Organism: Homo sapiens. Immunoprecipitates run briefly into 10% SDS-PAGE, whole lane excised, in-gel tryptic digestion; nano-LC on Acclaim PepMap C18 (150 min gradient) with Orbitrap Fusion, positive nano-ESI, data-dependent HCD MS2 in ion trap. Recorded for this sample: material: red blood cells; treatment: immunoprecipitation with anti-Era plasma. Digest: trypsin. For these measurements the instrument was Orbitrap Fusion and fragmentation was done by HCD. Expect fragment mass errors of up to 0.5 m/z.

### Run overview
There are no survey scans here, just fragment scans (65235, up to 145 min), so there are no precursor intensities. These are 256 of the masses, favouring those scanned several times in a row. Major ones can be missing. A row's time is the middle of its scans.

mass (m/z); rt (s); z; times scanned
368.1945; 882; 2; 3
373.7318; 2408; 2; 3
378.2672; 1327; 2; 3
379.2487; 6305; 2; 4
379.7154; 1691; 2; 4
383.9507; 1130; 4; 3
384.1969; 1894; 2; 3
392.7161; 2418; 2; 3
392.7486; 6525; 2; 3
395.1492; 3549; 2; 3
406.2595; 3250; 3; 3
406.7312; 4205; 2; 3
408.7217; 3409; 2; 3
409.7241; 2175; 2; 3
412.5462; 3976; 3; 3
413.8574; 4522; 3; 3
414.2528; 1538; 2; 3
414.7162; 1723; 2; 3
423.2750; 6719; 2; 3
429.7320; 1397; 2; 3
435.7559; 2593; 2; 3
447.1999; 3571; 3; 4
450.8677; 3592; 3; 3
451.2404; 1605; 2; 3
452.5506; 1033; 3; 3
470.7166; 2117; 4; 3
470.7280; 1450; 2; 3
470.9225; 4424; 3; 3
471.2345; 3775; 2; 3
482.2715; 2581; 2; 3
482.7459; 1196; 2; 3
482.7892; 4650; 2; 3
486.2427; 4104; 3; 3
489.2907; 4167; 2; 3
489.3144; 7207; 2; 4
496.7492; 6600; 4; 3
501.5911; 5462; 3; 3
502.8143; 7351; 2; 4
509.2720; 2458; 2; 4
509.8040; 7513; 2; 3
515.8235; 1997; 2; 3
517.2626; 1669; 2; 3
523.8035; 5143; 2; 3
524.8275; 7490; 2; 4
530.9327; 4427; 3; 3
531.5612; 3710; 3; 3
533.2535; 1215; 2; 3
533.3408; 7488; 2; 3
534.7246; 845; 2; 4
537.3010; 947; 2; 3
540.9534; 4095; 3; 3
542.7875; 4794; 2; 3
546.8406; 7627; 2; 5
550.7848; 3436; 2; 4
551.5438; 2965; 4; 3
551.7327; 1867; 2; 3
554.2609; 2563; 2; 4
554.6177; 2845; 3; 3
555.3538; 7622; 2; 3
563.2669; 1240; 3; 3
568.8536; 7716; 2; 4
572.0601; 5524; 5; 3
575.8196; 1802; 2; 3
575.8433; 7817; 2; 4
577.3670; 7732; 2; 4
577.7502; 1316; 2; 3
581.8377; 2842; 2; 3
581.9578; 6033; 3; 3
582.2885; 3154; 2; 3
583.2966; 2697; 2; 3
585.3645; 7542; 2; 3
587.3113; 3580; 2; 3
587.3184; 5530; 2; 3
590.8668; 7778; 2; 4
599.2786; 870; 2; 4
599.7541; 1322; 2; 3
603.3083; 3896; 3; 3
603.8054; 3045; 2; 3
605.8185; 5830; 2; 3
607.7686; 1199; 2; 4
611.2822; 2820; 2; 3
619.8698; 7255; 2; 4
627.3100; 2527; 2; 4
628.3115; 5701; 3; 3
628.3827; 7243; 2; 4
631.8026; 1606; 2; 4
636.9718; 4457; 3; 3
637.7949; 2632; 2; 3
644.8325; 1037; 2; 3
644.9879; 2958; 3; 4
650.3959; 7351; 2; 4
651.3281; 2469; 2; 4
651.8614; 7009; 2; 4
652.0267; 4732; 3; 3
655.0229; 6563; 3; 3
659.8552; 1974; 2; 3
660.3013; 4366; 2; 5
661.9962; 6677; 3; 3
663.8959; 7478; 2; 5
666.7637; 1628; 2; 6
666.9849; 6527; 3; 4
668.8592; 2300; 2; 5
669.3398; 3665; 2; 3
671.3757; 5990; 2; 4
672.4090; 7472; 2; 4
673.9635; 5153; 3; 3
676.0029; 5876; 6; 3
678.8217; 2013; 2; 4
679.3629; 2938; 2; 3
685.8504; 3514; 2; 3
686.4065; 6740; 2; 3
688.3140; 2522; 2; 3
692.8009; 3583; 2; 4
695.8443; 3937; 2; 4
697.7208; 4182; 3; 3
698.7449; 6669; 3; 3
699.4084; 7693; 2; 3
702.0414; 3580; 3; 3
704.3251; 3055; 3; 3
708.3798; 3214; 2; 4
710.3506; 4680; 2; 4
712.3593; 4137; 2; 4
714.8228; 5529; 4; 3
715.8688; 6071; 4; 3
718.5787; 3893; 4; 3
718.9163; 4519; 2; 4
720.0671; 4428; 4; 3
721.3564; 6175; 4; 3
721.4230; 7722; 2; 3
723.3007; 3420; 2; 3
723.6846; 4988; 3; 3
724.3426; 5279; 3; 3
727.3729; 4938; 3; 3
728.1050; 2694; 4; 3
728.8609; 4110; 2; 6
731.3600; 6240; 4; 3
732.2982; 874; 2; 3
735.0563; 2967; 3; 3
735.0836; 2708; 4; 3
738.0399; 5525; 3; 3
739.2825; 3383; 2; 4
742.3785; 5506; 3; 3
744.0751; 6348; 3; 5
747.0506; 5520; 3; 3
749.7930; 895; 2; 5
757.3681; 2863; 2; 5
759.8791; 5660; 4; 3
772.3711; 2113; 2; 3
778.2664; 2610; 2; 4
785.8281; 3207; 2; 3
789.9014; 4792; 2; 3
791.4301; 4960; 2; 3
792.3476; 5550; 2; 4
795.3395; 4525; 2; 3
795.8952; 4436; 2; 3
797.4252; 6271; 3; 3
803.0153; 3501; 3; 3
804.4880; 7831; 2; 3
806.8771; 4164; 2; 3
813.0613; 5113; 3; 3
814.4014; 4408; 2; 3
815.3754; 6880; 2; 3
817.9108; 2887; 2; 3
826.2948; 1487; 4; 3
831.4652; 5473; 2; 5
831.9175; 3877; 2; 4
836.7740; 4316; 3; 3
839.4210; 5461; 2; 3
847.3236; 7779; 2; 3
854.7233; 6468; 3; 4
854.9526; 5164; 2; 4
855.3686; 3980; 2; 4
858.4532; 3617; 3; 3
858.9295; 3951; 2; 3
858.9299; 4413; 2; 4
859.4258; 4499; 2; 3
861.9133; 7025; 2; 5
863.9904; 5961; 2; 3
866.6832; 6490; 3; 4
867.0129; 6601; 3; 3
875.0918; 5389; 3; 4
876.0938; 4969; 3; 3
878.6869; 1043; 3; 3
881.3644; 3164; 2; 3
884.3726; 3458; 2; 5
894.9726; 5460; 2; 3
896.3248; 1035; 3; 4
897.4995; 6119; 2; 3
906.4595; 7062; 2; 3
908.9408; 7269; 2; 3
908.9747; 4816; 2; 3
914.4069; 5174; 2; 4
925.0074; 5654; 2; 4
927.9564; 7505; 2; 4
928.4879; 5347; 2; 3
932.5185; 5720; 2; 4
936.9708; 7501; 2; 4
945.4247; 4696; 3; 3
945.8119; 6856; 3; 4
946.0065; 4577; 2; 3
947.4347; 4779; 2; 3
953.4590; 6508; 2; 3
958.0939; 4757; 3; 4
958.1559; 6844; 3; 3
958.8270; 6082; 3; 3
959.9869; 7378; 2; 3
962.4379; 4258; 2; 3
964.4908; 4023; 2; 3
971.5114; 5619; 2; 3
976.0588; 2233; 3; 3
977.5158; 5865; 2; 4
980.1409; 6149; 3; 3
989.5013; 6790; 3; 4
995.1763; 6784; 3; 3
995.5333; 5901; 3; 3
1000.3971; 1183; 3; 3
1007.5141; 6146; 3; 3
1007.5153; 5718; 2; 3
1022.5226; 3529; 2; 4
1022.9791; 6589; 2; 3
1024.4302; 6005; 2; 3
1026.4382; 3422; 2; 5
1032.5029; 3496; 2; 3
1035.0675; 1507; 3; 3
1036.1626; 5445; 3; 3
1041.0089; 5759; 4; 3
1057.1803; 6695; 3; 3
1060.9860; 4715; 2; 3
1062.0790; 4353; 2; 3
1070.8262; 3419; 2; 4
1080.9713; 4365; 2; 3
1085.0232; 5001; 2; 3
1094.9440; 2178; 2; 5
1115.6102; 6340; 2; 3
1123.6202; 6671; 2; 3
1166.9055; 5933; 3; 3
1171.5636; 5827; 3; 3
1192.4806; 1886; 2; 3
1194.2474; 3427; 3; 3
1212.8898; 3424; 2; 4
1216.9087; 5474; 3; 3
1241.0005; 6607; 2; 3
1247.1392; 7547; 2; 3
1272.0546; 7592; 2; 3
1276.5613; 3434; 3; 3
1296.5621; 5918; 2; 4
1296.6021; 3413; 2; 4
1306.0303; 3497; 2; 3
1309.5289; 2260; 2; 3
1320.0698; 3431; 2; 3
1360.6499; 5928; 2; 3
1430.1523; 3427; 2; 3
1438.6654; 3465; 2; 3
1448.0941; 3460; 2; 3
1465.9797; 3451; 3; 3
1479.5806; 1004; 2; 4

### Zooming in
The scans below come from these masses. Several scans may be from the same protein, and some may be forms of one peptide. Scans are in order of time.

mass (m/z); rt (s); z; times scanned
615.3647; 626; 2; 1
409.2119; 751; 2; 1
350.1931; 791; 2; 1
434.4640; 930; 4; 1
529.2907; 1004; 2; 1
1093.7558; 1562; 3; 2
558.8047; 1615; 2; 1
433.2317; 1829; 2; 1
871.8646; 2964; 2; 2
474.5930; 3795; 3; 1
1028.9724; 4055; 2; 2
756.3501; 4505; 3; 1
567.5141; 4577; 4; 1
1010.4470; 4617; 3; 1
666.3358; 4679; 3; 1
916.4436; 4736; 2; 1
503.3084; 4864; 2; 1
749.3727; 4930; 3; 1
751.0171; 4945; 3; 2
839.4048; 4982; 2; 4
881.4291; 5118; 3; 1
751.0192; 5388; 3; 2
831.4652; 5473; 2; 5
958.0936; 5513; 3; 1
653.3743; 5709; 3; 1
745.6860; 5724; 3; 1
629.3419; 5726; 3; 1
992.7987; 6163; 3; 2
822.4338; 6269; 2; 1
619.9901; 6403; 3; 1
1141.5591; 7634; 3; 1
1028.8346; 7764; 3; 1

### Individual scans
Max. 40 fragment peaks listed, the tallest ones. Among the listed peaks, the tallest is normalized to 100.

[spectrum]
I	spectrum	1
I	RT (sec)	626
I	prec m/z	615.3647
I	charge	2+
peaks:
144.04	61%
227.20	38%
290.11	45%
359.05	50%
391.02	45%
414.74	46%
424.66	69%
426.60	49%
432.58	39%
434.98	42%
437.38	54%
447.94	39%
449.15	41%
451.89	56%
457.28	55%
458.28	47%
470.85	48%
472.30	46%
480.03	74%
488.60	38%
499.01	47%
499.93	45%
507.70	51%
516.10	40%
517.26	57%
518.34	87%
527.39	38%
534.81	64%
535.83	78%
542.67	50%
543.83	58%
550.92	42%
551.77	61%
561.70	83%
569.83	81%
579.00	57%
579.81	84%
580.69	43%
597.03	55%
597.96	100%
Fragment assignments: 290.11 (y2)
Sequence: EIQKVTKLDR [90%]
From: Cytoplasmic dynein 1 heavy chain 1 (DYNC1H1, Q14204)

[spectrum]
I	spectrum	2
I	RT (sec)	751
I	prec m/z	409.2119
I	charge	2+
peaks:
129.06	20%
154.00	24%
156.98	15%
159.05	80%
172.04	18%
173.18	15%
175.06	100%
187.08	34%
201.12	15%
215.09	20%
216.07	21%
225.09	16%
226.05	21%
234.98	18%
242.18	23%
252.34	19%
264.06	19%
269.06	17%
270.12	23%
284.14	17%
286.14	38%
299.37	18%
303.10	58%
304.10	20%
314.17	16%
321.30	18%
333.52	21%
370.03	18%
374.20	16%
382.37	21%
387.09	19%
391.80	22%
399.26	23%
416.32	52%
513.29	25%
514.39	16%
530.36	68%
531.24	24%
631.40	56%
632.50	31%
Fragment assignments: 175.06 (y1), 303.10 (y2), 416.32 (y3), 530.36 (y4), 631.40 (y5), 187.08 (b2), 286.14 (y2-NH3), 399.26 (y3-NH3), 513.29 (y4-NH3), 270.12 (b3-H2O), 159.05 (a2), 374.20 (a4), 531.24 (y4 isotope)
Sequence: DATNIQR [90%]
From: Spectrin alpha chain, erythrocytic 1 (SPTA1, P02549)

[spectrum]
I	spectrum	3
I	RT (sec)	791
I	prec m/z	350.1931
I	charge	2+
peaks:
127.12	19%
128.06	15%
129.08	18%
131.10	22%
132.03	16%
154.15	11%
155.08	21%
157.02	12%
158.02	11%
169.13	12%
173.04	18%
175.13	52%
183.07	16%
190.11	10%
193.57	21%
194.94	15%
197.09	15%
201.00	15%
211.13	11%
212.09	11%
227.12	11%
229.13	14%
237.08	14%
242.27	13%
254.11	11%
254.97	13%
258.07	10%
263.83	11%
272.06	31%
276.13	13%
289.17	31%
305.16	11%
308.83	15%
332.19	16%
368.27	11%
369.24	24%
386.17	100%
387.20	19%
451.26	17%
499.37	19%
Fragment assignments: 175.13 (y1), 289.17 (y3), 386.17 (y4), 499.37 (y5), 201.00 (b2), 183.07 (b2-H2O), 173.04 (a2), 387.20 (y4 isotope)
Sequence: EALPGGR [95%]
From: Nuclear receptor subfamily 0 group B member 1 (NR0B1, P51843)

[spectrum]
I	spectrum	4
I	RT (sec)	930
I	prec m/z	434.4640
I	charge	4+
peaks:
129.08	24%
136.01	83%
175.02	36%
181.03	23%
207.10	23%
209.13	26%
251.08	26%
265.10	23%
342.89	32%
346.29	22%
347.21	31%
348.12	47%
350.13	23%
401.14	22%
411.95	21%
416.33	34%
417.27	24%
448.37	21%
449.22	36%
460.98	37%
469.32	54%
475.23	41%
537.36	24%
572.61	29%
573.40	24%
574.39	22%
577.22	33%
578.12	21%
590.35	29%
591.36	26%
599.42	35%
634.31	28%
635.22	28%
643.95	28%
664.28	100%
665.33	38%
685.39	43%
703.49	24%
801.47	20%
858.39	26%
Fragment assignments: 175.02 (y1), 577.22 (y4), 664.28 (y5), 801.47 (y6), 401.14 (y6++), 858.39 (y7), 537.36 (y9++), 572.61 (y10++), 643.95 (y12++), 475.23 (y13+++), 449.22 (b4), 703.49 (y13-H2O++), 181.03 (b2-H2O), 634.31 (a7), 665.33 (y5 isotope)
Sequence: TPIHAAATNGHSEC(+57.02)LR [99%]
From: Serine/threonine-protein phosphatase 6 regulatory ankyrin repeat subunit A (ANKRD28, O15084)

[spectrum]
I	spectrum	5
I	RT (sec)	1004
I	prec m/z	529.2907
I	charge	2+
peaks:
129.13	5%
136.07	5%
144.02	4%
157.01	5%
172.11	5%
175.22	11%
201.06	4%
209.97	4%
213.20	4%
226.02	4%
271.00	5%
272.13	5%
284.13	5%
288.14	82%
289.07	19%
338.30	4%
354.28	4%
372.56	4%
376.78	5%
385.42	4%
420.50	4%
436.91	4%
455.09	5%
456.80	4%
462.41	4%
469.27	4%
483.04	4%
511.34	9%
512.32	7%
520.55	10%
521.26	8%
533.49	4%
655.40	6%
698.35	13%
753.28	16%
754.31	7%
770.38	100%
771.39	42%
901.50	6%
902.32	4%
Fragment assignments: 175.22 (y1), 385.42 (y3), 157.01 (y1-H2O), 655.40 (b7-H2O), 753.28 (b8-NH3), 288.14 (b3 or y2), 770.38 (y7 or b8), 520.55 (p-H2O++), 521.26 (p-NH3++), 754.31 (b8-NH3 isotope)
Sequence: SAEASARPLR [85%]; or something unlisted [15%]
From: Dynactin subunit 1 (DCTN1, Q14203)

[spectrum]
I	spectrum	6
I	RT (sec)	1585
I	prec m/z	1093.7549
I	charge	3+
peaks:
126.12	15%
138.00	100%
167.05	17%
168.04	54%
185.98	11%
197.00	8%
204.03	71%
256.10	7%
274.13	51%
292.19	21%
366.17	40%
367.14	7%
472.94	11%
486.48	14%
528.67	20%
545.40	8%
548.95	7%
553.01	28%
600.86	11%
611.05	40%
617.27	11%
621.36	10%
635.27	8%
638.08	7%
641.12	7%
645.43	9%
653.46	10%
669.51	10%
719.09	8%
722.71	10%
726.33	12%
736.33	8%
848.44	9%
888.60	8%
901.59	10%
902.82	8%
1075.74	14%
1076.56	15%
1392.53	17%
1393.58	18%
Fragment assignments: none made
Sequence: no peptide assigned

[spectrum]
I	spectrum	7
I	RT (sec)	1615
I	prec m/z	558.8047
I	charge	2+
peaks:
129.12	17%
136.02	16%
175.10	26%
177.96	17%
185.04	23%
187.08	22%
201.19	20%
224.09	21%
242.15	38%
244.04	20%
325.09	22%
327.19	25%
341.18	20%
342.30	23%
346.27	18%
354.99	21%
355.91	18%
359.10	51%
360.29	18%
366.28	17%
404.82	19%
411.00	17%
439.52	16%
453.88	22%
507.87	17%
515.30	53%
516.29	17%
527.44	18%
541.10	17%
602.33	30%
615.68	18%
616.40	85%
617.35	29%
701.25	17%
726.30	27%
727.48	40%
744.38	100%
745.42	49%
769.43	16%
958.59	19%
Fragment assignments: 515.30 (y4), 366.28 (y6++), 701.25 (b6), 129.12 (y1-H2O), 242.15 (y2-H2O), 602.33 (y5 or b5), 516.29 (y4 isotope)
Sequence: QEQESVRLK [70%]; or something unlisted [30%]
From: Coiled-coil domain-containing protein 158 (CCDC158, Q5M9N0), if the peptide is right

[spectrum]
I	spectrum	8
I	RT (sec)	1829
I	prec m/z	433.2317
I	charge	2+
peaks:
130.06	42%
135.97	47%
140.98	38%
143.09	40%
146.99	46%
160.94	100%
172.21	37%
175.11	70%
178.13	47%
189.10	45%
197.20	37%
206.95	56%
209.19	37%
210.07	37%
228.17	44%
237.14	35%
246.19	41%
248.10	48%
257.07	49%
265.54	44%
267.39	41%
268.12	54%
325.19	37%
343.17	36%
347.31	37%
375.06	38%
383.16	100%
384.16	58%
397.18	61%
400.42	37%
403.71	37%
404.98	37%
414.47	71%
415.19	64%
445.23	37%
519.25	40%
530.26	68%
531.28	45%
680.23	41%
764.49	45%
Fragment assignments: 146.99 (y1), 246.19 (y2), 383.16 (y3), 530.26 (y4), 764.49 (y6), 189.10 (b2), 228.17 (y2-H2O)
Sequence: TSFFHVK [90%]
From: AP-2 complex subunit mu (AP2M1, Q96CW1)

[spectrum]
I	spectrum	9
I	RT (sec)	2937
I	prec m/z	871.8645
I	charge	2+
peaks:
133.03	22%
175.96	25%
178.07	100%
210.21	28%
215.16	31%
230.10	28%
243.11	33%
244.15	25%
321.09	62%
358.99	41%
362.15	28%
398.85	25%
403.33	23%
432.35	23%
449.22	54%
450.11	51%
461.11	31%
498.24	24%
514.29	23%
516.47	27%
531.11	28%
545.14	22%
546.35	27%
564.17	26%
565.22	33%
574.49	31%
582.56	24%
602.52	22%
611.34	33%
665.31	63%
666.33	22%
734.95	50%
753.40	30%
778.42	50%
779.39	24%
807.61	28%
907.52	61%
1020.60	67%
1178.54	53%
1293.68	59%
Fragment assignments: 362.15 (y3), 449.22 (y4), 564.17 (y5), 665.31 (y6), 778.42 (y7), 907.52 (y8), 1020.60 (y9), 1178.54 (y11), 1293.68 (y12), 321.09 (b2), 565.22 (b4), 230.10 (y2-H2O), 546.35 (y5-H2O), 133.03 (a1), 666.33 (y6 isotope), 779.39 (y7 isotope)
Sequence: C(+57.02)C(+57.02)EDGTLELTDSNTK [99%]
From: Protein 4.2 (EPB42, P16452)

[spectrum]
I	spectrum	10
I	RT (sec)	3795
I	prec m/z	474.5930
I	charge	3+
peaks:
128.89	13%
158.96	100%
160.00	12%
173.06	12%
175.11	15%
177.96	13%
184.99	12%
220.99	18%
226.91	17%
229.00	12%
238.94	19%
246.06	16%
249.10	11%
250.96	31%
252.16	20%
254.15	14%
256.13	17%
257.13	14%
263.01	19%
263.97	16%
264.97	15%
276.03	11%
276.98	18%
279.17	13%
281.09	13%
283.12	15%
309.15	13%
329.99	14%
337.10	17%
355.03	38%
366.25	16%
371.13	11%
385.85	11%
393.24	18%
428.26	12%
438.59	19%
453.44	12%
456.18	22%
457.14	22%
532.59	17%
Fragment assignments: 175.11 (y1), 532.59 (y9++), 456.18 (b5), 254.15 (b3-H2O), 173.06 (a2), 158.96 (imm. W)
Sequence: VTASPANGHWLLR [90%]
From: Erythroid membrane-associated protein (ERMAP, Q96PL5)

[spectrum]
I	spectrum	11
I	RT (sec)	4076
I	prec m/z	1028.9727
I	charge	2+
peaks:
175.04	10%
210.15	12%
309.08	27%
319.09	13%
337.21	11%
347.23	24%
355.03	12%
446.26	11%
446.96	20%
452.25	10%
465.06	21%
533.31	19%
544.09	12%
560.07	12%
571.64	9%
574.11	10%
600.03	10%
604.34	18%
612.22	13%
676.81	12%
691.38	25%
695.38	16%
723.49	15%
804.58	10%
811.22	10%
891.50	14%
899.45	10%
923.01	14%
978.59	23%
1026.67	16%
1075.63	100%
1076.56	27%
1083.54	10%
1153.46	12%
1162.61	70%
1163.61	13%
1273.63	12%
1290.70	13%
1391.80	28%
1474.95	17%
Fragment assignments: 175.04 (y1), 347.23 (y3), 446.26 (y4), 533.31 (y5), 604.34 (y6), 691.38 (y7), 804.58 (y8), 891.50 (y9), 978.59 (y10), 1075.63 (y11), 1162.61 (y12), 1290.70 (y13), 1391.80 (y14), 1273.63 (y13-NH3), 1076.56 (y11 isotope), 1163.61 (y12 isotope)
Sequence: C(+57.02)DIQM(+15.99)TQSPSSLSASVGDR isolated at M+2 [90%]
From: Immunoglobulin kappa variable 1-39 (IGKV1-39, P01597) (or a close relative)

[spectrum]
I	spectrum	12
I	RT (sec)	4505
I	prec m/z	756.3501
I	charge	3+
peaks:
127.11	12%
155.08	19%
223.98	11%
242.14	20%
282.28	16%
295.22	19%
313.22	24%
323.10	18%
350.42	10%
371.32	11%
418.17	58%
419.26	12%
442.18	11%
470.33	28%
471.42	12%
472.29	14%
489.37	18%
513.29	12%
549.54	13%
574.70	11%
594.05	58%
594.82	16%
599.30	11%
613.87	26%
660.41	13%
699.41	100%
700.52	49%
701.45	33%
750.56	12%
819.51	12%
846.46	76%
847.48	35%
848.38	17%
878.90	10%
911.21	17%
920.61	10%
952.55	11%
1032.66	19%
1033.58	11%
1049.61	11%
Fragment assignments: 513.29 (y4), 660.41 (y5), 594.05 (y9++), 282.28 (b3-H2O), 911.21 (y15++ or y7)
Sequence: VSIM(+15.99)SYALQAEM(+15.99)NHFHSNR [90%]
From: Sorting nexin-9 (SNX9, Q9Y5X1)

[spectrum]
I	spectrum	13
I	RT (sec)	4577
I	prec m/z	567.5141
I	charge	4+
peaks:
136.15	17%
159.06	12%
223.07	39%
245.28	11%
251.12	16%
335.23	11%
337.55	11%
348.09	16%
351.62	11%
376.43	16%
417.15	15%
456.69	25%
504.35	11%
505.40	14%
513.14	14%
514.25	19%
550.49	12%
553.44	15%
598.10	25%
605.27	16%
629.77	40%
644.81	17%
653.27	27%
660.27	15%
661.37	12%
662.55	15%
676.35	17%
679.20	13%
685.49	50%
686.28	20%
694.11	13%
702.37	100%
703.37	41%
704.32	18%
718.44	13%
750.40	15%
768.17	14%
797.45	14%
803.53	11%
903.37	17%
Fragment assignments: 513.14 (y4), 660.27 (y5), 797.45 (y6), 629.77 (y10++), 694.11 (y11++), 768.17 (b7), 505.40 (b9++), 605.27 (b11++), 159.06 (a2), 679.20 (b6-H2O or b12++), 750.40 (y12++ or b7-H2O), 136.15 (imm. Y)
Sequence: VSIM(+15.99)SYALQAEM(+15.99)NHFHSNR [90%]
From: Sorting nexin-9 (SNX9, Q9Y5X1)

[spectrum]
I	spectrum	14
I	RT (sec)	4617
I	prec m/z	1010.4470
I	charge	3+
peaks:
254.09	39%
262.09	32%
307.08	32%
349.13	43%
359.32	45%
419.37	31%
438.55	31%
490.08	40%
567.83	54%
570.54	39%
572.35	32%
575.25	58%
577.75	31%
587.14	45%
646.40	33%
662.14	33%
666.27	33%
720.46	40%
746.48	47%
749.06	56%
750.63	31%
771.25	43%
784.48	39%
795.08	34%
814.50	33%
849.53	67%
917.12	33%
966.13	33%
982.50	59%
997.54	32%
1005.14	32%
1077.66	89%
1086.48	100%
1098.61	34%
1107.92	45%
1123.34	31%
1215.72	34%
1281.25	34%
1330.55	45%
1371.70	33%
Fragment assignments: 570.54 (y5), 814.50 (y7), 262.09 (b3), 1107.92 (b20++), 254.09 (y2-H2O)
Sequence: SSSGNENDEEYDRTDGFSHSPFGLKPR isolated at M+1 [30%]; or something unlisted [70%]

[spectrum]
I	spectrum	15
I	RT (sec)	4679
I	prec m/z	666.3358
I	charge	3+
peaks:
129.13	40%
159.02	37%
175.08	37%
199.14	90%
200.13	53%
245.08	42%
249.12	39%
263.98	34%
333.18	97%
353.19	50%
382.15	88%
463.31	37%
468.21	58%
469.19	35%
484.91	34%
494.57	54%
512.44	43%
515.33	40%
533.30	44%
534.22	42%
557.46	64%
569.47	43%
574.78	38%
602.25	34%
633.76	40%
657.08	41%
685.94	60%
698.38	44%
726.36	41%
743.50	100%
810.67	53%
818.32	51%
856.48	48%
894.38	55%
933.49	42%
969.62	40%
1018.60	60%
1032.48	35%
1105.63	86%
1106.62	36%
Fragment assignments: 333.18 (y2), 533.30 (y4), 818.32 (y7), 1018.60 (y9), 1105.63 (y10), 685.94 (y13++), 743.50 (y14++), 856.48 (y16++), 512.44 (b4), 698.38 (b6), 129.13 (y1-H2O), 159.02 (imm. W), 1106.62 (y10 isotope)
Sequence: ERLIDAGHSEAATIAEWK [90%]
From: Spectrin beta chain, erythrocytic (SPTB, P11277)

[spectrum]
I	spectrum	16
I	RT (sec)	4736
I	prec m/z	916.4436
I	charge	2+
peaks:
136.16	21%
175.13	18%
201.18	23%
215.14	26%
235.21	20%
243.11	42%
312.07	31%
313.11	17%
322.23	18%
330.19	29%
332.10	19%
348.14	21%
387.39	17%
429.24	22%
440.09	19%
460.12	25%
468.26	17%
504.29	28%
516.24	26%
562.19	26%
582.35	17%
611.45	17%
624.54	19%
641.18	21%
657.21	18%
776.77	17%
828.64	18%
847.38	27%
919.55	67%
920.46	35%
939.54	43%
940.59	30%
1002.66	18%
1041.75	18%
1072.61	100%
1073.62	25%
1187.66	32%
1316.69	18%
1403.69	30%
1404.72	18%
Fragment assignments: 504.29 (y4), 1072.61 (y9), 1187.66 (y10), 1316.69 (y11), 1403.69 (y12), 243.11 (b2), 330.19 (b3), 429.24 (b4), 516.24 (b5), 312.07 (b3-H2O), 215.14 (a2), 1073.62 (y9 isotope), 1404.72 (y12 isotope)
Sequence: LESVSEDPTQLEEVEK [90%]
From: N-terminal kinase-like protein (SCYL1, Q96KG9)

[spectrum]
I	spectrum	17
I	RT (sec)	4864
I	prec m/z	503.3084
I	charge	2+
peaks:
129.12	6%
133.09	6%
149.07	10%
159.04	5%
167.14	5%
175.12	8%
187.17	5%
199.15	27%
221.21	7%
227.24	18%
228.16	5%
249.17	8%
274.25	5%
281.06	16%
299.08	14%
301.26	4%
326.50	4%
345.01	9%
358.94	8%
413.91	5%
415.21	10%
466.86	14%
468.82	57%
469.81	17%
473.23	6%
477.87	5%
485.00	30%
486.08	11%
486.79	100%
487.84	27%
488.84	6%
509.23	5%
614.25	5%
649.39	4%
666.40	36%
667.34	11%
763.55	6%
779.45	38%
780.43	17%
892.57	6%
Fragment assignments: 175.12 (y1), 666.40 (y6), 779.45 (y7), 892.57 (y8), 227.24 (b2), 649.39 (y6-NH3), 199.15 (a2), 667.34 (y6 isotope), 780.43 (y7 isotope)
Sequence: LLIYGASIR [85%]; or something unlisted [15%]
From: Immunoglobulin kappa variable 3D-15 (IGKV3D-15, A0A087WSY6)

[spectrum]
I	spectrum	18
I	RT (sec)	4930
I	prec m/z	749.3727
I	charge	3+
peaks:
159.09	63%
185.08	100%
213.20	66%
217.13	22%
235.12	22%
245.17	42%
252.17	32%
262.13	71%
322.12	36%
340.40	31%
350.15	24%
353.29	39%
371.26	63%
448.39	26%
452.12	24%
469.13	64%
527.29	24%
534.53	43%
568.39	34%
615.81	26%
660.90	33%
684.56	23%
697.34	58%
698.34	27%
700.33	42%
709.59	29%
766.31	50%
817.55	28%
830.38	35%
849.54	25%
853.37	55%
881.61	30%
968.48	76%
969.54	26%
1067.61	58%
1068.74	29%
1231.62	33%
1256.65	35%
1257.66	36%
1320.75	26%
Fragment assignments: 469.13 (y4), 235.12 (y4++), 568.39 (y5), 697.34 (y6), 853.37 (y8), 968.48 (y9), 1067.61 (y10), 534.53 (y10++), 615.81 (y11++), 213.20 (b2), 830.38 (b7), 452.12 (y4-NH3), 185.08 (a2), 766.31 (y13++ or b13-H2O++), 159.09 (imm. W), 969.54 (y9 isotope), 1068.74 (y10 isotope)
Sequence: DPEVKFNWYVDGVEVHNAK [90%]
From: Immunoglobulin gamma-1 heavy chain (P0DOX5) (or a close relative)

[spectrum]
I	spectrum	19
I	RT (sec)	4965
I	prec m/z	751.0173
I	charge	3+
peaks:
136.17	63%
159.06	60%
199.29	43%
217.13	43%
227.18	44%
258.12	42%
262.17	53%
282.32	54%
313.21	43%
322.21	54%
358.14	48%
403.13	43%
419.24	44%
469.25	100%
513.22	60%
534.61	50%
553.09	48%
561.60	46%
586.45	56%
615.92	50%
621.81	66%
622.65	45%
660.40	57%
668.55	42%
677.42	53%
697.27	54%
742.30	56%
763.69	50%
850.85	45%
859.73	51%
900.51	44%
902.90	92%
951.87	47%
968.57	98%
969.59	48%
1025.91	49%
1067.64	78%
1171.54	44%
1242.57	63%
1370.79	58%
Against scan 13, the neutral mass is about 16.00 Da lighter. Recurring here: scan 13's y4 and y5. Shifted by that mass, divided by the ion's charge: that scan's y10++ to 621.81.
Fragment assignments: 513.22 (y4), 660.40 (y5), 1171.54 (y9), 586.45 (y9++), 1242.57 (y10), 621.81 (y10++), 1370.79 (y11), 742.30 (y12++), 859.73 (y14++), 902.90 (y15++), 697.27 (b6), 159.06 (a2), 136.17 (imm. Y)
Sequence: VSIM(+15.99)SYALQAEMNHFHSNR [99%]
From: Sorting nexin-9 (SNX9, Q9Y5X1)

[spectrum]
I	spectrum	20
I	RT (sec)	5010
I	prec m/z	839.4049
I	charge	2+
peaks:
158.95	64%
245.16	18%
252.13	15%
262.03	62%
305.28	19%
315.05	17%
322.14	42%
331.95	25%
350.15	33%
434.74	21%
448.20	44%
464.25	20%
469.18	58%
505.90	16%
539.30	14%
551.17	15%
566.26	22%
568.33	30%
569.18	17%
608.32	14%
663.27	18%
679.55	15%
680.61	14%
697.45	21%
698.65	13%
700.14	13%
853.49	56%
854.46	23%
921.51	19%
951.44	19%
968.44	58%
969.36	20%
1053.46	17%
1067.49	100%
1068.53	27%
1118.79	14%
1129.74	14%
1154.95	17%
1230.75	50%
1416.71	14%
Relative to scan 18, the neutral mass is about 568.30 Da lighter. The peaks in common include that scan's y4, y5, y6, y8, y9 and y10. Moved by the same mass: that scan's b7 to 262.03 (b2 here).
Fragment assignments: 331.95 (y3), 469.18 (y4), 568.33 (y5), 697.45 (y6), 853.49 (y8), 968.44 (y9), 1067.49 (y10), 1230.75 (y11), 1416.71 (y12), 262.03 (b2), 448.20 (b3), 315.05 (y3-NH3), 551.17 (y5-NH3), 951.44 (y9-NH3), 245.16 (b2-NH3), 158.95 (imm. W), 854.46 (y8 isotope), 969.36 (y9 isotope), 1068.53 (y10 isotope)
Sequence: FNWYVDGVEVHNAK [99%]
From: Immunoglobulin gamma-1 heavy chain (P0DOX5) (or a close relative)

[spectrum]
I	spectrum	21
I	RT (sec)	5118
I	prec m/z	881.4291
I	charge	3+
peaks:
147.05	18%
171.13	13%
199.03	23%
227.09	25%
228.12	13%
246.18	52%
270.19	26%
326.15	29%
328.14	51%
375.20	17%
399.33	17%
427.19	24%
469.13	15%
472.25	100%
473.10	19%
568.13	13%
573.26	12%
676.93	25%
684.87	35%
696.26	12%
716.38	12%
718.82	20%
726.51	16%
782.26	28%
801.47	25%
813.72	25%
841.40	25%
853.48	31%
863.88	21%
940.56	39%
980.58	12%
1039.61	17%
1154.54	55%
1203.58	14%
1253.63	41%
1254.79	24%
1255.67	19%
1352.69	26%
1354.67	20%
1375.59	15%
Fragment assignments: 147.05 (y1), 246.18 (y2), 375.20 (y3), 472.25 (y4), 716.38 (y6), 853.48 (y7), 427.19 (y7++), 940.56 (y8), 1039.61 (y9), 1154.54 (y10), 1253.63 (y11), 1352.69 (y12), 676.93 (y12++), 726.51 (y13++), 473.10 (y4 isotope), 1254.79 (y11 isotope)
Sequence: M(+15.99)ISRTPEVTC(+57.02)VVVDVSHEDPEVK [98%]
From: Immunoglobulin gamma-1 heavy chain (P0DOX5) (or a close relative)

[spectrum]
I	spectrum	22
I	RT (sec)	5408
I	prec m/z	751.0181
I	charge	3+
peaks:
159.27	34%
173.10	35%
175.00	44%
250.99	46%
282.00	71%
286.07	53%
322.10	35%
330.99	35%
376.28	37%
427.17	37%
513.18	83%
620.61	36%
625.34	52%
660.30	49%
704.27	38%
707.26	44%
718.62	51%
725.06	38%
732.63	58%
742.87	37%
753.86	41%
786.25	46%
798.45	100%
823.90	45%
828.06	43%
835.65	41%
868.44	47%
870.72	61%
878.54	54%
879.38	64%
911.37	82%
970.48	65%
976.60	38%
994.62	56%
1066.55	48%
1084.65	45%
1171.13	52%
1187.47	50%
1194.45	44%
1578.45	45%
Fragment assignments: 175.00 (y1), 376.28 (y3), 513.18 (y4), 660.30 (y5), 911.37 (y7), 1187.47 (y9), 786.25 (y13++), 976.60 (y16++), 159.27 (a2)
Sequence: VSIMSYALQAEM(+15.99)NHFHSNR [80%]; or VSIM(+15.99)SYALQAEMNHFHSNR [10%]
The peaks do not settle the modification site.
From: Sorting nexin-9 (SNX9, Q9Y5X1)

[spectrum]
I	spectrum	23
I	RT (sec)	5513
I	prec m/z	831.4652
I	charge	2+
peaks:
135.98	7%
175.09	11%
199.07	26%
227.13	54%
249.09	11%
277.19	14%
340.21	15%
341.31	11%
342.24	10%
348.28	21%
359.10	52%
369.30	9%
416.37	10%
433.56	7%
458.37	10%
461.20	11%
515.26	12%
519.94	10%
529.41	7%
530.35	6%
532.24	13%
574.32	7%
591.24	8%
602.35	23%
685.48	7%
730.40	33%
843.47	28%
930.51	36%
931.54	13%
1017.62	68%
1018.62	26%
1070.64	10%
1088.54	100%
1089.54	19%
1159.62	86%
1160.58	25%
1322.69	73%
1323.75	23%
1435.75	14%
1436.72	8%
Fragment assignments: 175.09 (y1), 359.10 (y3), 458.37 (y4), 515.26 (y5), 602.35 (y6), 730.40 (y7), 843.47 (y8), 930.51 (y9), 1017.62 (y10), 1088.54 (y11), 1159.62 (y12), 1322.69 (y13), 1435.75 (y14), 227.13 (b2), 340.21 (b3), 574.32 (b5), 1070.64 (y11-H2O), 199.07 (a2), 135.98 (imm. Y), 931.54 (y9 isotope), 1018.62 (y10 isotope), 1089.54 (y11 isotope), 1160.58 (y12 isotope), 1323.75 (y13 isotope), 1436.72 (y14 isotope)
Sequence: LLIYAASSLQSGVPSR [99%]
From: Immunoglobulin kappa variable 1-39 (IGKV1-39, P01597) (or a close relative)

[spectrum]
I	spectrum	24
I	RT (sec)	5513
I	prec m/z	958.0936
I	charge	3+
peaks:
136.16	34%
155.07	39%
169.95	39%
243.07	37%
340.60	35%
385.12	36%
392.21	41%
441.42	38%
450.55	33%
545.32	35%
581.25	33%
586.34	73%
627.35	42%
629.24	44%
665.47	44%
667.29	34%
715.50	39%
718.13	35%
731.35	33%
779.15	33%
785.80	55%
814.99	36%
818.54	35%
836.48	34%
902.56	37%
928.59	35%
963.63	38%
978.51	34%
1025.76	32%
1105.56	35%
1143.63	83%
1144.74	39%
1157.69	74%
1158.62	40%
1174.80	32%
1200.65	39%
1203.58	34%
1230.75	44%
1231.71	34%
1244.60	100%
Fragment assignments: none made
Sequence: unassigned

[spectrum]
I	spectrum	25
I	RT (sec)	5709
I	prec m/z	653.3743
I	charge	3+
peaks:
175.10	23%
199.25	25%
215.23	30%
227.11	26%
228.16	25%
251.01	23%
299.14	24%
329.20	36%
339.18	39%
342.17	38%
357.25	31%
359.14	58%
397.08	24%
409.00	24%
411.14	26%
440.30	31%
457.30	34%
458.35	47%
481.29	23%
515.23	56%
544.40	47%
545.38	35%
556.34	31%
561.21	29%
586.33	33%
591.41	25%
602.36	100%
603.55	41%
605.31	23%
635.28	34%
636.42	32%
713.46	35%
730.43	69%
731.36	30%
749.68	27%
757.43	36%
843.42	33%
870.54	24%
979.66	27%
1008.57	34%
Against scan 23, the neutral mass is about 296.19 Da heavier. The peaks in common include scan 23's y1, y3, y4, y5, y6, y7 and y8. Moved by the same mass: that scan's b5 to 870.54 (b8 here).
Fragment assignments: 175.10 (y1), 359.14 (y3), 458.35 (y4), 515.23 (y5), 602.36 (y6), 730.43 (y7), 843.42 (y8), 870.54 (b8), 603.55 (y6 isotope), 731.36 (y7 isotope)
Sequence: APKLLIYAASSLQSGVPSR [99%]
From: Immunoglobulin kappa variable 1-39 (IGKV1-39, P01597) (or a close relative)

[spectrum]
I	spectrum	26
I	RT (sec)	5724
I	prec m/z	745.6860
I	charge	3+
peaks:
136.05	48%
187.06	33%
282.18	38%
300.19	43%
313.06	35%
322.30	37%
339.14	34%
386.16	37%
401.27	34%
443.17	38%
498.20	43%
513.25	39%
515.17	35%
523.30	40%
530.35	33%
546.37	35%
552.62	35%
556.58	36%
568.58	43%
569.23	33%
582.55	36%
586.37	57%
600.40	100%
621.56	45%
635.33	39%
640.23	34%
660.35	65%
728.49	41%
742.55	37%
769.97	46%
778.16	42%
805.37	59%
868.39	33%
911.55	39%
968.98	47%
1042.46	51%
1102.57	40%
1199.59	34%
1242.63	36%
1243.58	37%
Compared with scan 19, the neutral mass is about 15.99 Da lighter. The peaks in common include that scan's y4, y5, y9++, y10 and y12++.
Fragment assignments: 513.25 (y4), 660.35 (y5), 911.55 (y7), 1042.46 (y8), 586.37 (y9++), 1242.63 (y10), 742.55 (y12++), 778.16 (y13++), 187.06 (b2), 300.19 (b3), 282.18 (b3-H2O), 136.05 (imm. Y)
Sequence: VSIMSYALQAEMNHFHSNR [99%]
From: Sorting nexin-9 (SNX9, Q9Y5X1)

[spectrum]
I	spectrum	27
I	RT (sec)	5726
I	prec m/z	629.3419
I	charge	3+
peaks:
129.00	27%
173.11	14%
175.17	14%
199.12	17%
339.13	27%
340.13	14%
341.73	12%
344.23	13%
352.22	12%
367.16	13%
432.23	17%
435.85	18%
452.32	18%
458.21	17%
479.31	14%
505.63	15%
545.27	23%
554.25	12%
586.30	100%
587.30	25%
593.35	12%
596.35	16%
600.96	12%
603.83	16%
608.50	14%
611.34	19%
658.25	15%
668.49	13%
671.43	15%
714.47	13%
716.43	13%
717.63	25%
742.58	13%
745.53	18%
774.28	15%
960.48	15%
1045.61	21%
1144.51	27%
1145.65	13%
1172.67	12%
Fragment assignments: none made
Sequence: none found

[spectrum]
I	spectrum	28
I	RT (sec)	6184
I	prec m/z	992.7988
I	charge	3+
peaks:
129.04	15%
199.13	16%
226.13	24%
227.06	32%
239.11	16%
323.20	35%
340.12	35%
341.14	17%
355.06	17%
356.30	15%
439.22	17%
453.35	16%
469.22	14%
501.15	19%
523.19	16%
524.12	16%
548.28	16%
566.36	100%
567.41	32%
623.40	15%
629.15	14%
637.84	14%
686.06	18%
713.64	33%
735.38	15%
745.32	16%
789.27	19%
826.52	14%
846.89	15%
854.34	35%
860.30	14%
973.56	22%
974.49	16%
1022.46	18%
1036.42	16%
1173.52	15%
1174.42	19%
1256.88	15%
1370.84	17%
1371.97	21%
Fragment assignments: 860.30 (b17++), 523.19 (b4-H2O), 1036.42 (b21-H2O++)
Sequence: Q(+0.98)FTYKSGAAAKGGFSGC(+57.02)SAVLSGGSSSSYR [20%]; or QFTYKSGAAAKGGFSGC(+57.02)SAVLSGGSSSSYR isolated at M+1 [5%]; or something unlisted [75%]
Deamidation and a 13C precursor both add about 1 Da.
From: Keratin, type II cytoskeletal 73 (KRT73, Q86Y46) (or a close relative), a common contaminant, if the peptide is right

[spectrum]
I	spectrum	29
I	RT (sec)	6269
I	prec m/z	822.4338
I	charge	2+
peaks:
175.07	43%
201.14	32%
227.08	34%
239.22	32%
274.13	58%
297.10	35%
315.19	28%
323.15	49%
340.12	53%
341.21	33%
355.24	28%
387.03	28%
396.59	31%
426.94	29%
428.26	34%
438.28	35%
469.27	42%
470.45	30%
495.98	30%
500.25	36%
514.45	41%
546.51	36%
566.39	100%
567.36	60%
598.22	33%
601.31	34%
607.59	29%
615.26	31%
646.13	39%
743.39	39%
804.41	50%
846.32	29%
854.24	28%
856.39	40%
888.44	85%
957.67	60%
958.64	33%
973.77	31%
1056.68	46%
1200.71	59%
Fragment assignments: 175.07 (y1), 274.13 (y2), 615.26 (y5), 743.39 (y6), 856.39 (y7), 957.67 (y8), 1056.68 (y9), 1200.71 (y11), 315.19 (b3), 297.10 (b3-H2O), 426.94 (b4-NH3), 958.64 (y8 isotope)
Sequence: DAQEGSVTLQILDVR [99%]
From: Erythroid membrane-associated protein (ERMAP, Q96PL5)

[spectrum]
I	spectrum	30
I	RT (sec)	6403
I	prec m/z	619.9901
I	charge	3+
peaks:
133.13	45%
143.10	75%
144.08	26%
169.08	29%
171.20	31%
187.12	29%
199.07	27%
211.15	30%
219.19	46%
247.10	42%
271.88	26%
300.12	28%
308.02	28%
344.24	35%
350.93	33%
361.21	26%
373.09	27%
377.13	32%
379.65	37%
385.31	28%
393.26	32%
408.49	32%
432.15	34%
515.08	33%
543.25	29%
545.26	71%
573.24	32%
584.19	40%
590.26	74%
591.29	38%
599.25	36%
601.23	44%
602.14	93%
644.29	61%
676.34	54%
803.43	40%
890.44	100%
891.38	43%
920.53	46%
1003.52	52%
Fragment assignments: 377.13 (y3), 590.26 (y5), 803.43 (y7), 890.44 (y8), 1003.52 (y9), 361.21 (b3), 432.15 (b4), 545.26 (b5), 644.29 (b6), 133.13 (a1), 591.29 (y5 isotope), 891.38 (y8 isotope)
Sequence: C(+57.02)AEALVPLLSNVNVSDR isolated at M+1 [99%]
From: Serine/threonine-protein phosphatase 6 regulatory ankyrin repeat subunit A (ANKRD28, O15084)

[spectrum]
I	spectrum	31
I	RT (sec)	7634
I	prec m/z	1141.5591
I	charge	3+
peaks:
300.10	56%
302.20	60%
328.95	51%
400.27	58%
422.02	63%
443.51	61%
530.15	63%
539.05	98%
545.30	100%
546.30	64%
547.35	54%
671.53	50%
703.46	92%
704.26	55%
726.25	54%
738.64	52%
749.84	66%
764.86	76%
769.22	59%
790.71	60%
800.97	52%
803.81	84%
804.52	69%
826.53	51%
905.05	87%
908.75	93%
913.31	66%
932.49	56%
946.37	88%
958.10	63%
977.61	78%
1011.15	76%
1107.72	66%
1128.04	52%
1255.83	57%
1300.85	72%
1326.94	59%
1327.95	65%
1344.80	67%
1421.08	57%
Fragment assignments: 545.30 (y5), 703.46 (y12++), 328.95 (b3)
Sequence: AEQYQPLTASVSLQNSLDAPM(+15.99)EDC(+57.02)VISILGR isolated at M+1 [35%]; or something unlisted [65%]
From: Protein 4.2 (EPB42, P16452), if the peptide is right

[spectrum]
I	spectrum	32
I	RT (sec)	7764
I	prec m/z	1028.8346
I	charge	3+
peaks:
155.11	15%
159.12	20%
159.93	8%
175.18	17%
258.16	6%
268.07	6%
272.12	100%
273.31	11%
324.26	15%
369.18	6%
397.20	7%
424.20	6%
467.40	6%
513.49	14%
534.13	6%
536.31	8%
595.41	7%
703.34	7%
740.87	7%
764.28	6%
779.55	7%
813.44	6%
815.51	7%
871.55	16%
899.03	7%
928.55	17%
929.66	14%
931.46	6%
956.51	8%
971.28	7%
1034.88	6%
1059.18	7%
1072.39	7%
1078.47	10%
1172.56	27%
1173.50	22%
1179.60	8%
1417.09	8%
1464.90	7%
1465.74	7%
Fragment assignments: 175.18 (y1), 272.12 (y2), 931.46 (y8), 1078.47 (y9), 1179.60 (y10), 1464.90 (y13), 324.26 (b3), 536.31 (b5), 871.55 (b8), 928.55 (b9), 513.49 (b10++), 1172.56 (b11), 369.18 (y3-H2O), 159.12 (imm. W), 1173.50 (b11 isotope), 1465.74 (y13 isotope)
Sequence: IPIIVGDYGPM(+15.99)WVYPTSTFDC(+57.02)VVADPR [90%]
From: Sorting nexin-9 (SNX9, Q9Y5X1)

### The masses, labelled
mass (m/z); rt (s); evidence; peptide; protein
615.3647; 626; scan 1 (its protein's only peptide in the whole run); EIQKVTKLDR; DYNC1H1 (rests on one peptide)
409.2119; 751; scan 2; DATNIQR; SPTA1
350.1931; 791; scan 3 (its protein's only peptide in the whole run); EALPGGR; NR0B1 (rests on one peptide)
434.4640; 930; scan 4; TPIHAAATNGHSEC(+57.02)LR; ANKRD28
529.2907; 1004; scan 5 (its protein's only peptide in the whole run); SAEASARPLR; DCTN1 (rests on one peptide)
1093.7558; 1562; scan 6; unlabelled; -
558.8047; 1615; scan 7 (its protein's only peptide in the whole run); QEQESVRLK (uncertain); CCDC158, if the peptide is right (rests on one peptide)
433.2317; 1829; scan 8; TSFFHVK; AP2M1
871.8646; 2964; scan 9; C(+57.02)C(+57.02)EDGTLELTDSNTK; EPB42
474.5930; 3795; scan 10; VTASPANGHWLLR; ERMAP
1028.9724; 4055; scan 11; C(+57.02)DIQM(+15.99)TQSPSSLSASVGDR isolated at M+2; IGKV1-39 (or a close relative)
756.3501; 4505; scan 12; VSIM(+15.99)SYALQAEM(+15.99)NHFHSNR; SNX9
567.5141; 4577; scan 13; VSIM(+15.99)SYALQAEM(+15.99)NHFHSNR; SNX9
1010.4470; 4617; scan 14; SSSGNENDEEYDRTDGFSHSPFGLKPR isolated at M+1 (only a guess); -
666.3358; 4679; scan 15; ERLIDAGHSEAATIAEWK; SPTB
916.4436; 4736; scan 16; LESVSEDPTQLEEVEK; SCYL1
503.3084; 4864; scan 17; LLIYGASIR; IGKV3D-15
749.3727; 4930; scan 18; DPEVKFNWYVDGVEVHNAK; Immunoglobulin gamma-1 heavy chain (P0DOX5) (or a close relative)
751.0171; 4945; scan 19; VSIM(+15.99)SYALQAEMNHFHSNR; SNX9
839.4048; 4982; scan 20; FNWYVDGVEVHNAK; Immunoglobulin gamma-1 heavy chain (P0DOX5) (or a close relative)
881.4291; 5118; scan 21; M(+15.99)ISRTPEVTC(+57.02)VVVDVSHEDPEVK; Immunoglobulin gamma-1 heavy chain (P0DOX5) (or a close relative)
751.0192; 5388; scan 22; VSIMSYALQAEM(+15.99)NHFHSNR (site uncertain); SNX9
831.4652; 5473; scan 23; LLIYAASSLQSGVPSR; IGKV1-39 (or a close relative)
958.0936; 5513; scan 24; unlabelled; -
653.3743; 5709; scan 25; APKLLIYAASSLQSGVPSR; IGKV1-39 (or a close relative)
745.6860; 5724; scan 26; VSIMSYALQAEMNHFHSNR; SNX9
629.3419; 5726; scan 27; unlabelled; -
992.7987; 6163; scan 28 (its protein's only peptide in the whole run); Q(+0.98)FTYKSGAAAKGGFSGC(+57.02)SAVLSGGSSSSYR (only a guess); KRT73 (or a close relative), a contaminant, if the peptide is right (rests on one peptide)
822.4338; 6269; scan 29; DAQEGSVTLQILDVR; ERMAP
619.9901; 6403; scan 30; C(+57.02)AEALVPLLSNVNVSDR isolated at M+1; ANKRD28
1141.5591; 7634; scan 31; AEQYQPLTASVSLQNSLDAPM(+15.99)EDC(+57.02)VISILGR isolated at M+1 (only a guess); EPB42, if the peptide is right
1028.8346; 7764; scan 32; IPIIVGDYGPM(+15.99)WVYPTSTFDC(+57.02)VVADPR; SNX9

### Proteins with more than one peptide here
- Scans 4 and 30: 2 peptides of Serine/threonine-protein phosphatase 6 regulatory ankyrin repeat subunit A (ANKRD28, O15084). These scans cover residues 122-138 and 619-634 of its 1053 residues.
- Scans 10 and 29: 2 peptides of Erythroid membrane-associated protein (ERMAP, Q96PL5). These scans cover residues 103-117 and 320-332 of its 475 residues.
- Scans 11, 23 and 25: 3 peptides of Immunoglobulin kappa variable 1-39 (IGKV1-39, P01597). These scans cover residues 22-40 and 65-83 of its 117 residues. Each could also come from a close relative.
- Scans 12, 13, 19, 22, 26 and 32: 2 peptides of Sorting nexin-9 (SNX9, Q9Y5X1). These scans cover residues 232-258 and 541-559 of its 595 residues.
- Scans 18, 20 and 21: 3 peptides of Immunoglobulin gamma-1 heavy chain (P0DOX5). These scans cover residues 254-290 of its 449 residues. Each could also come from a close relative.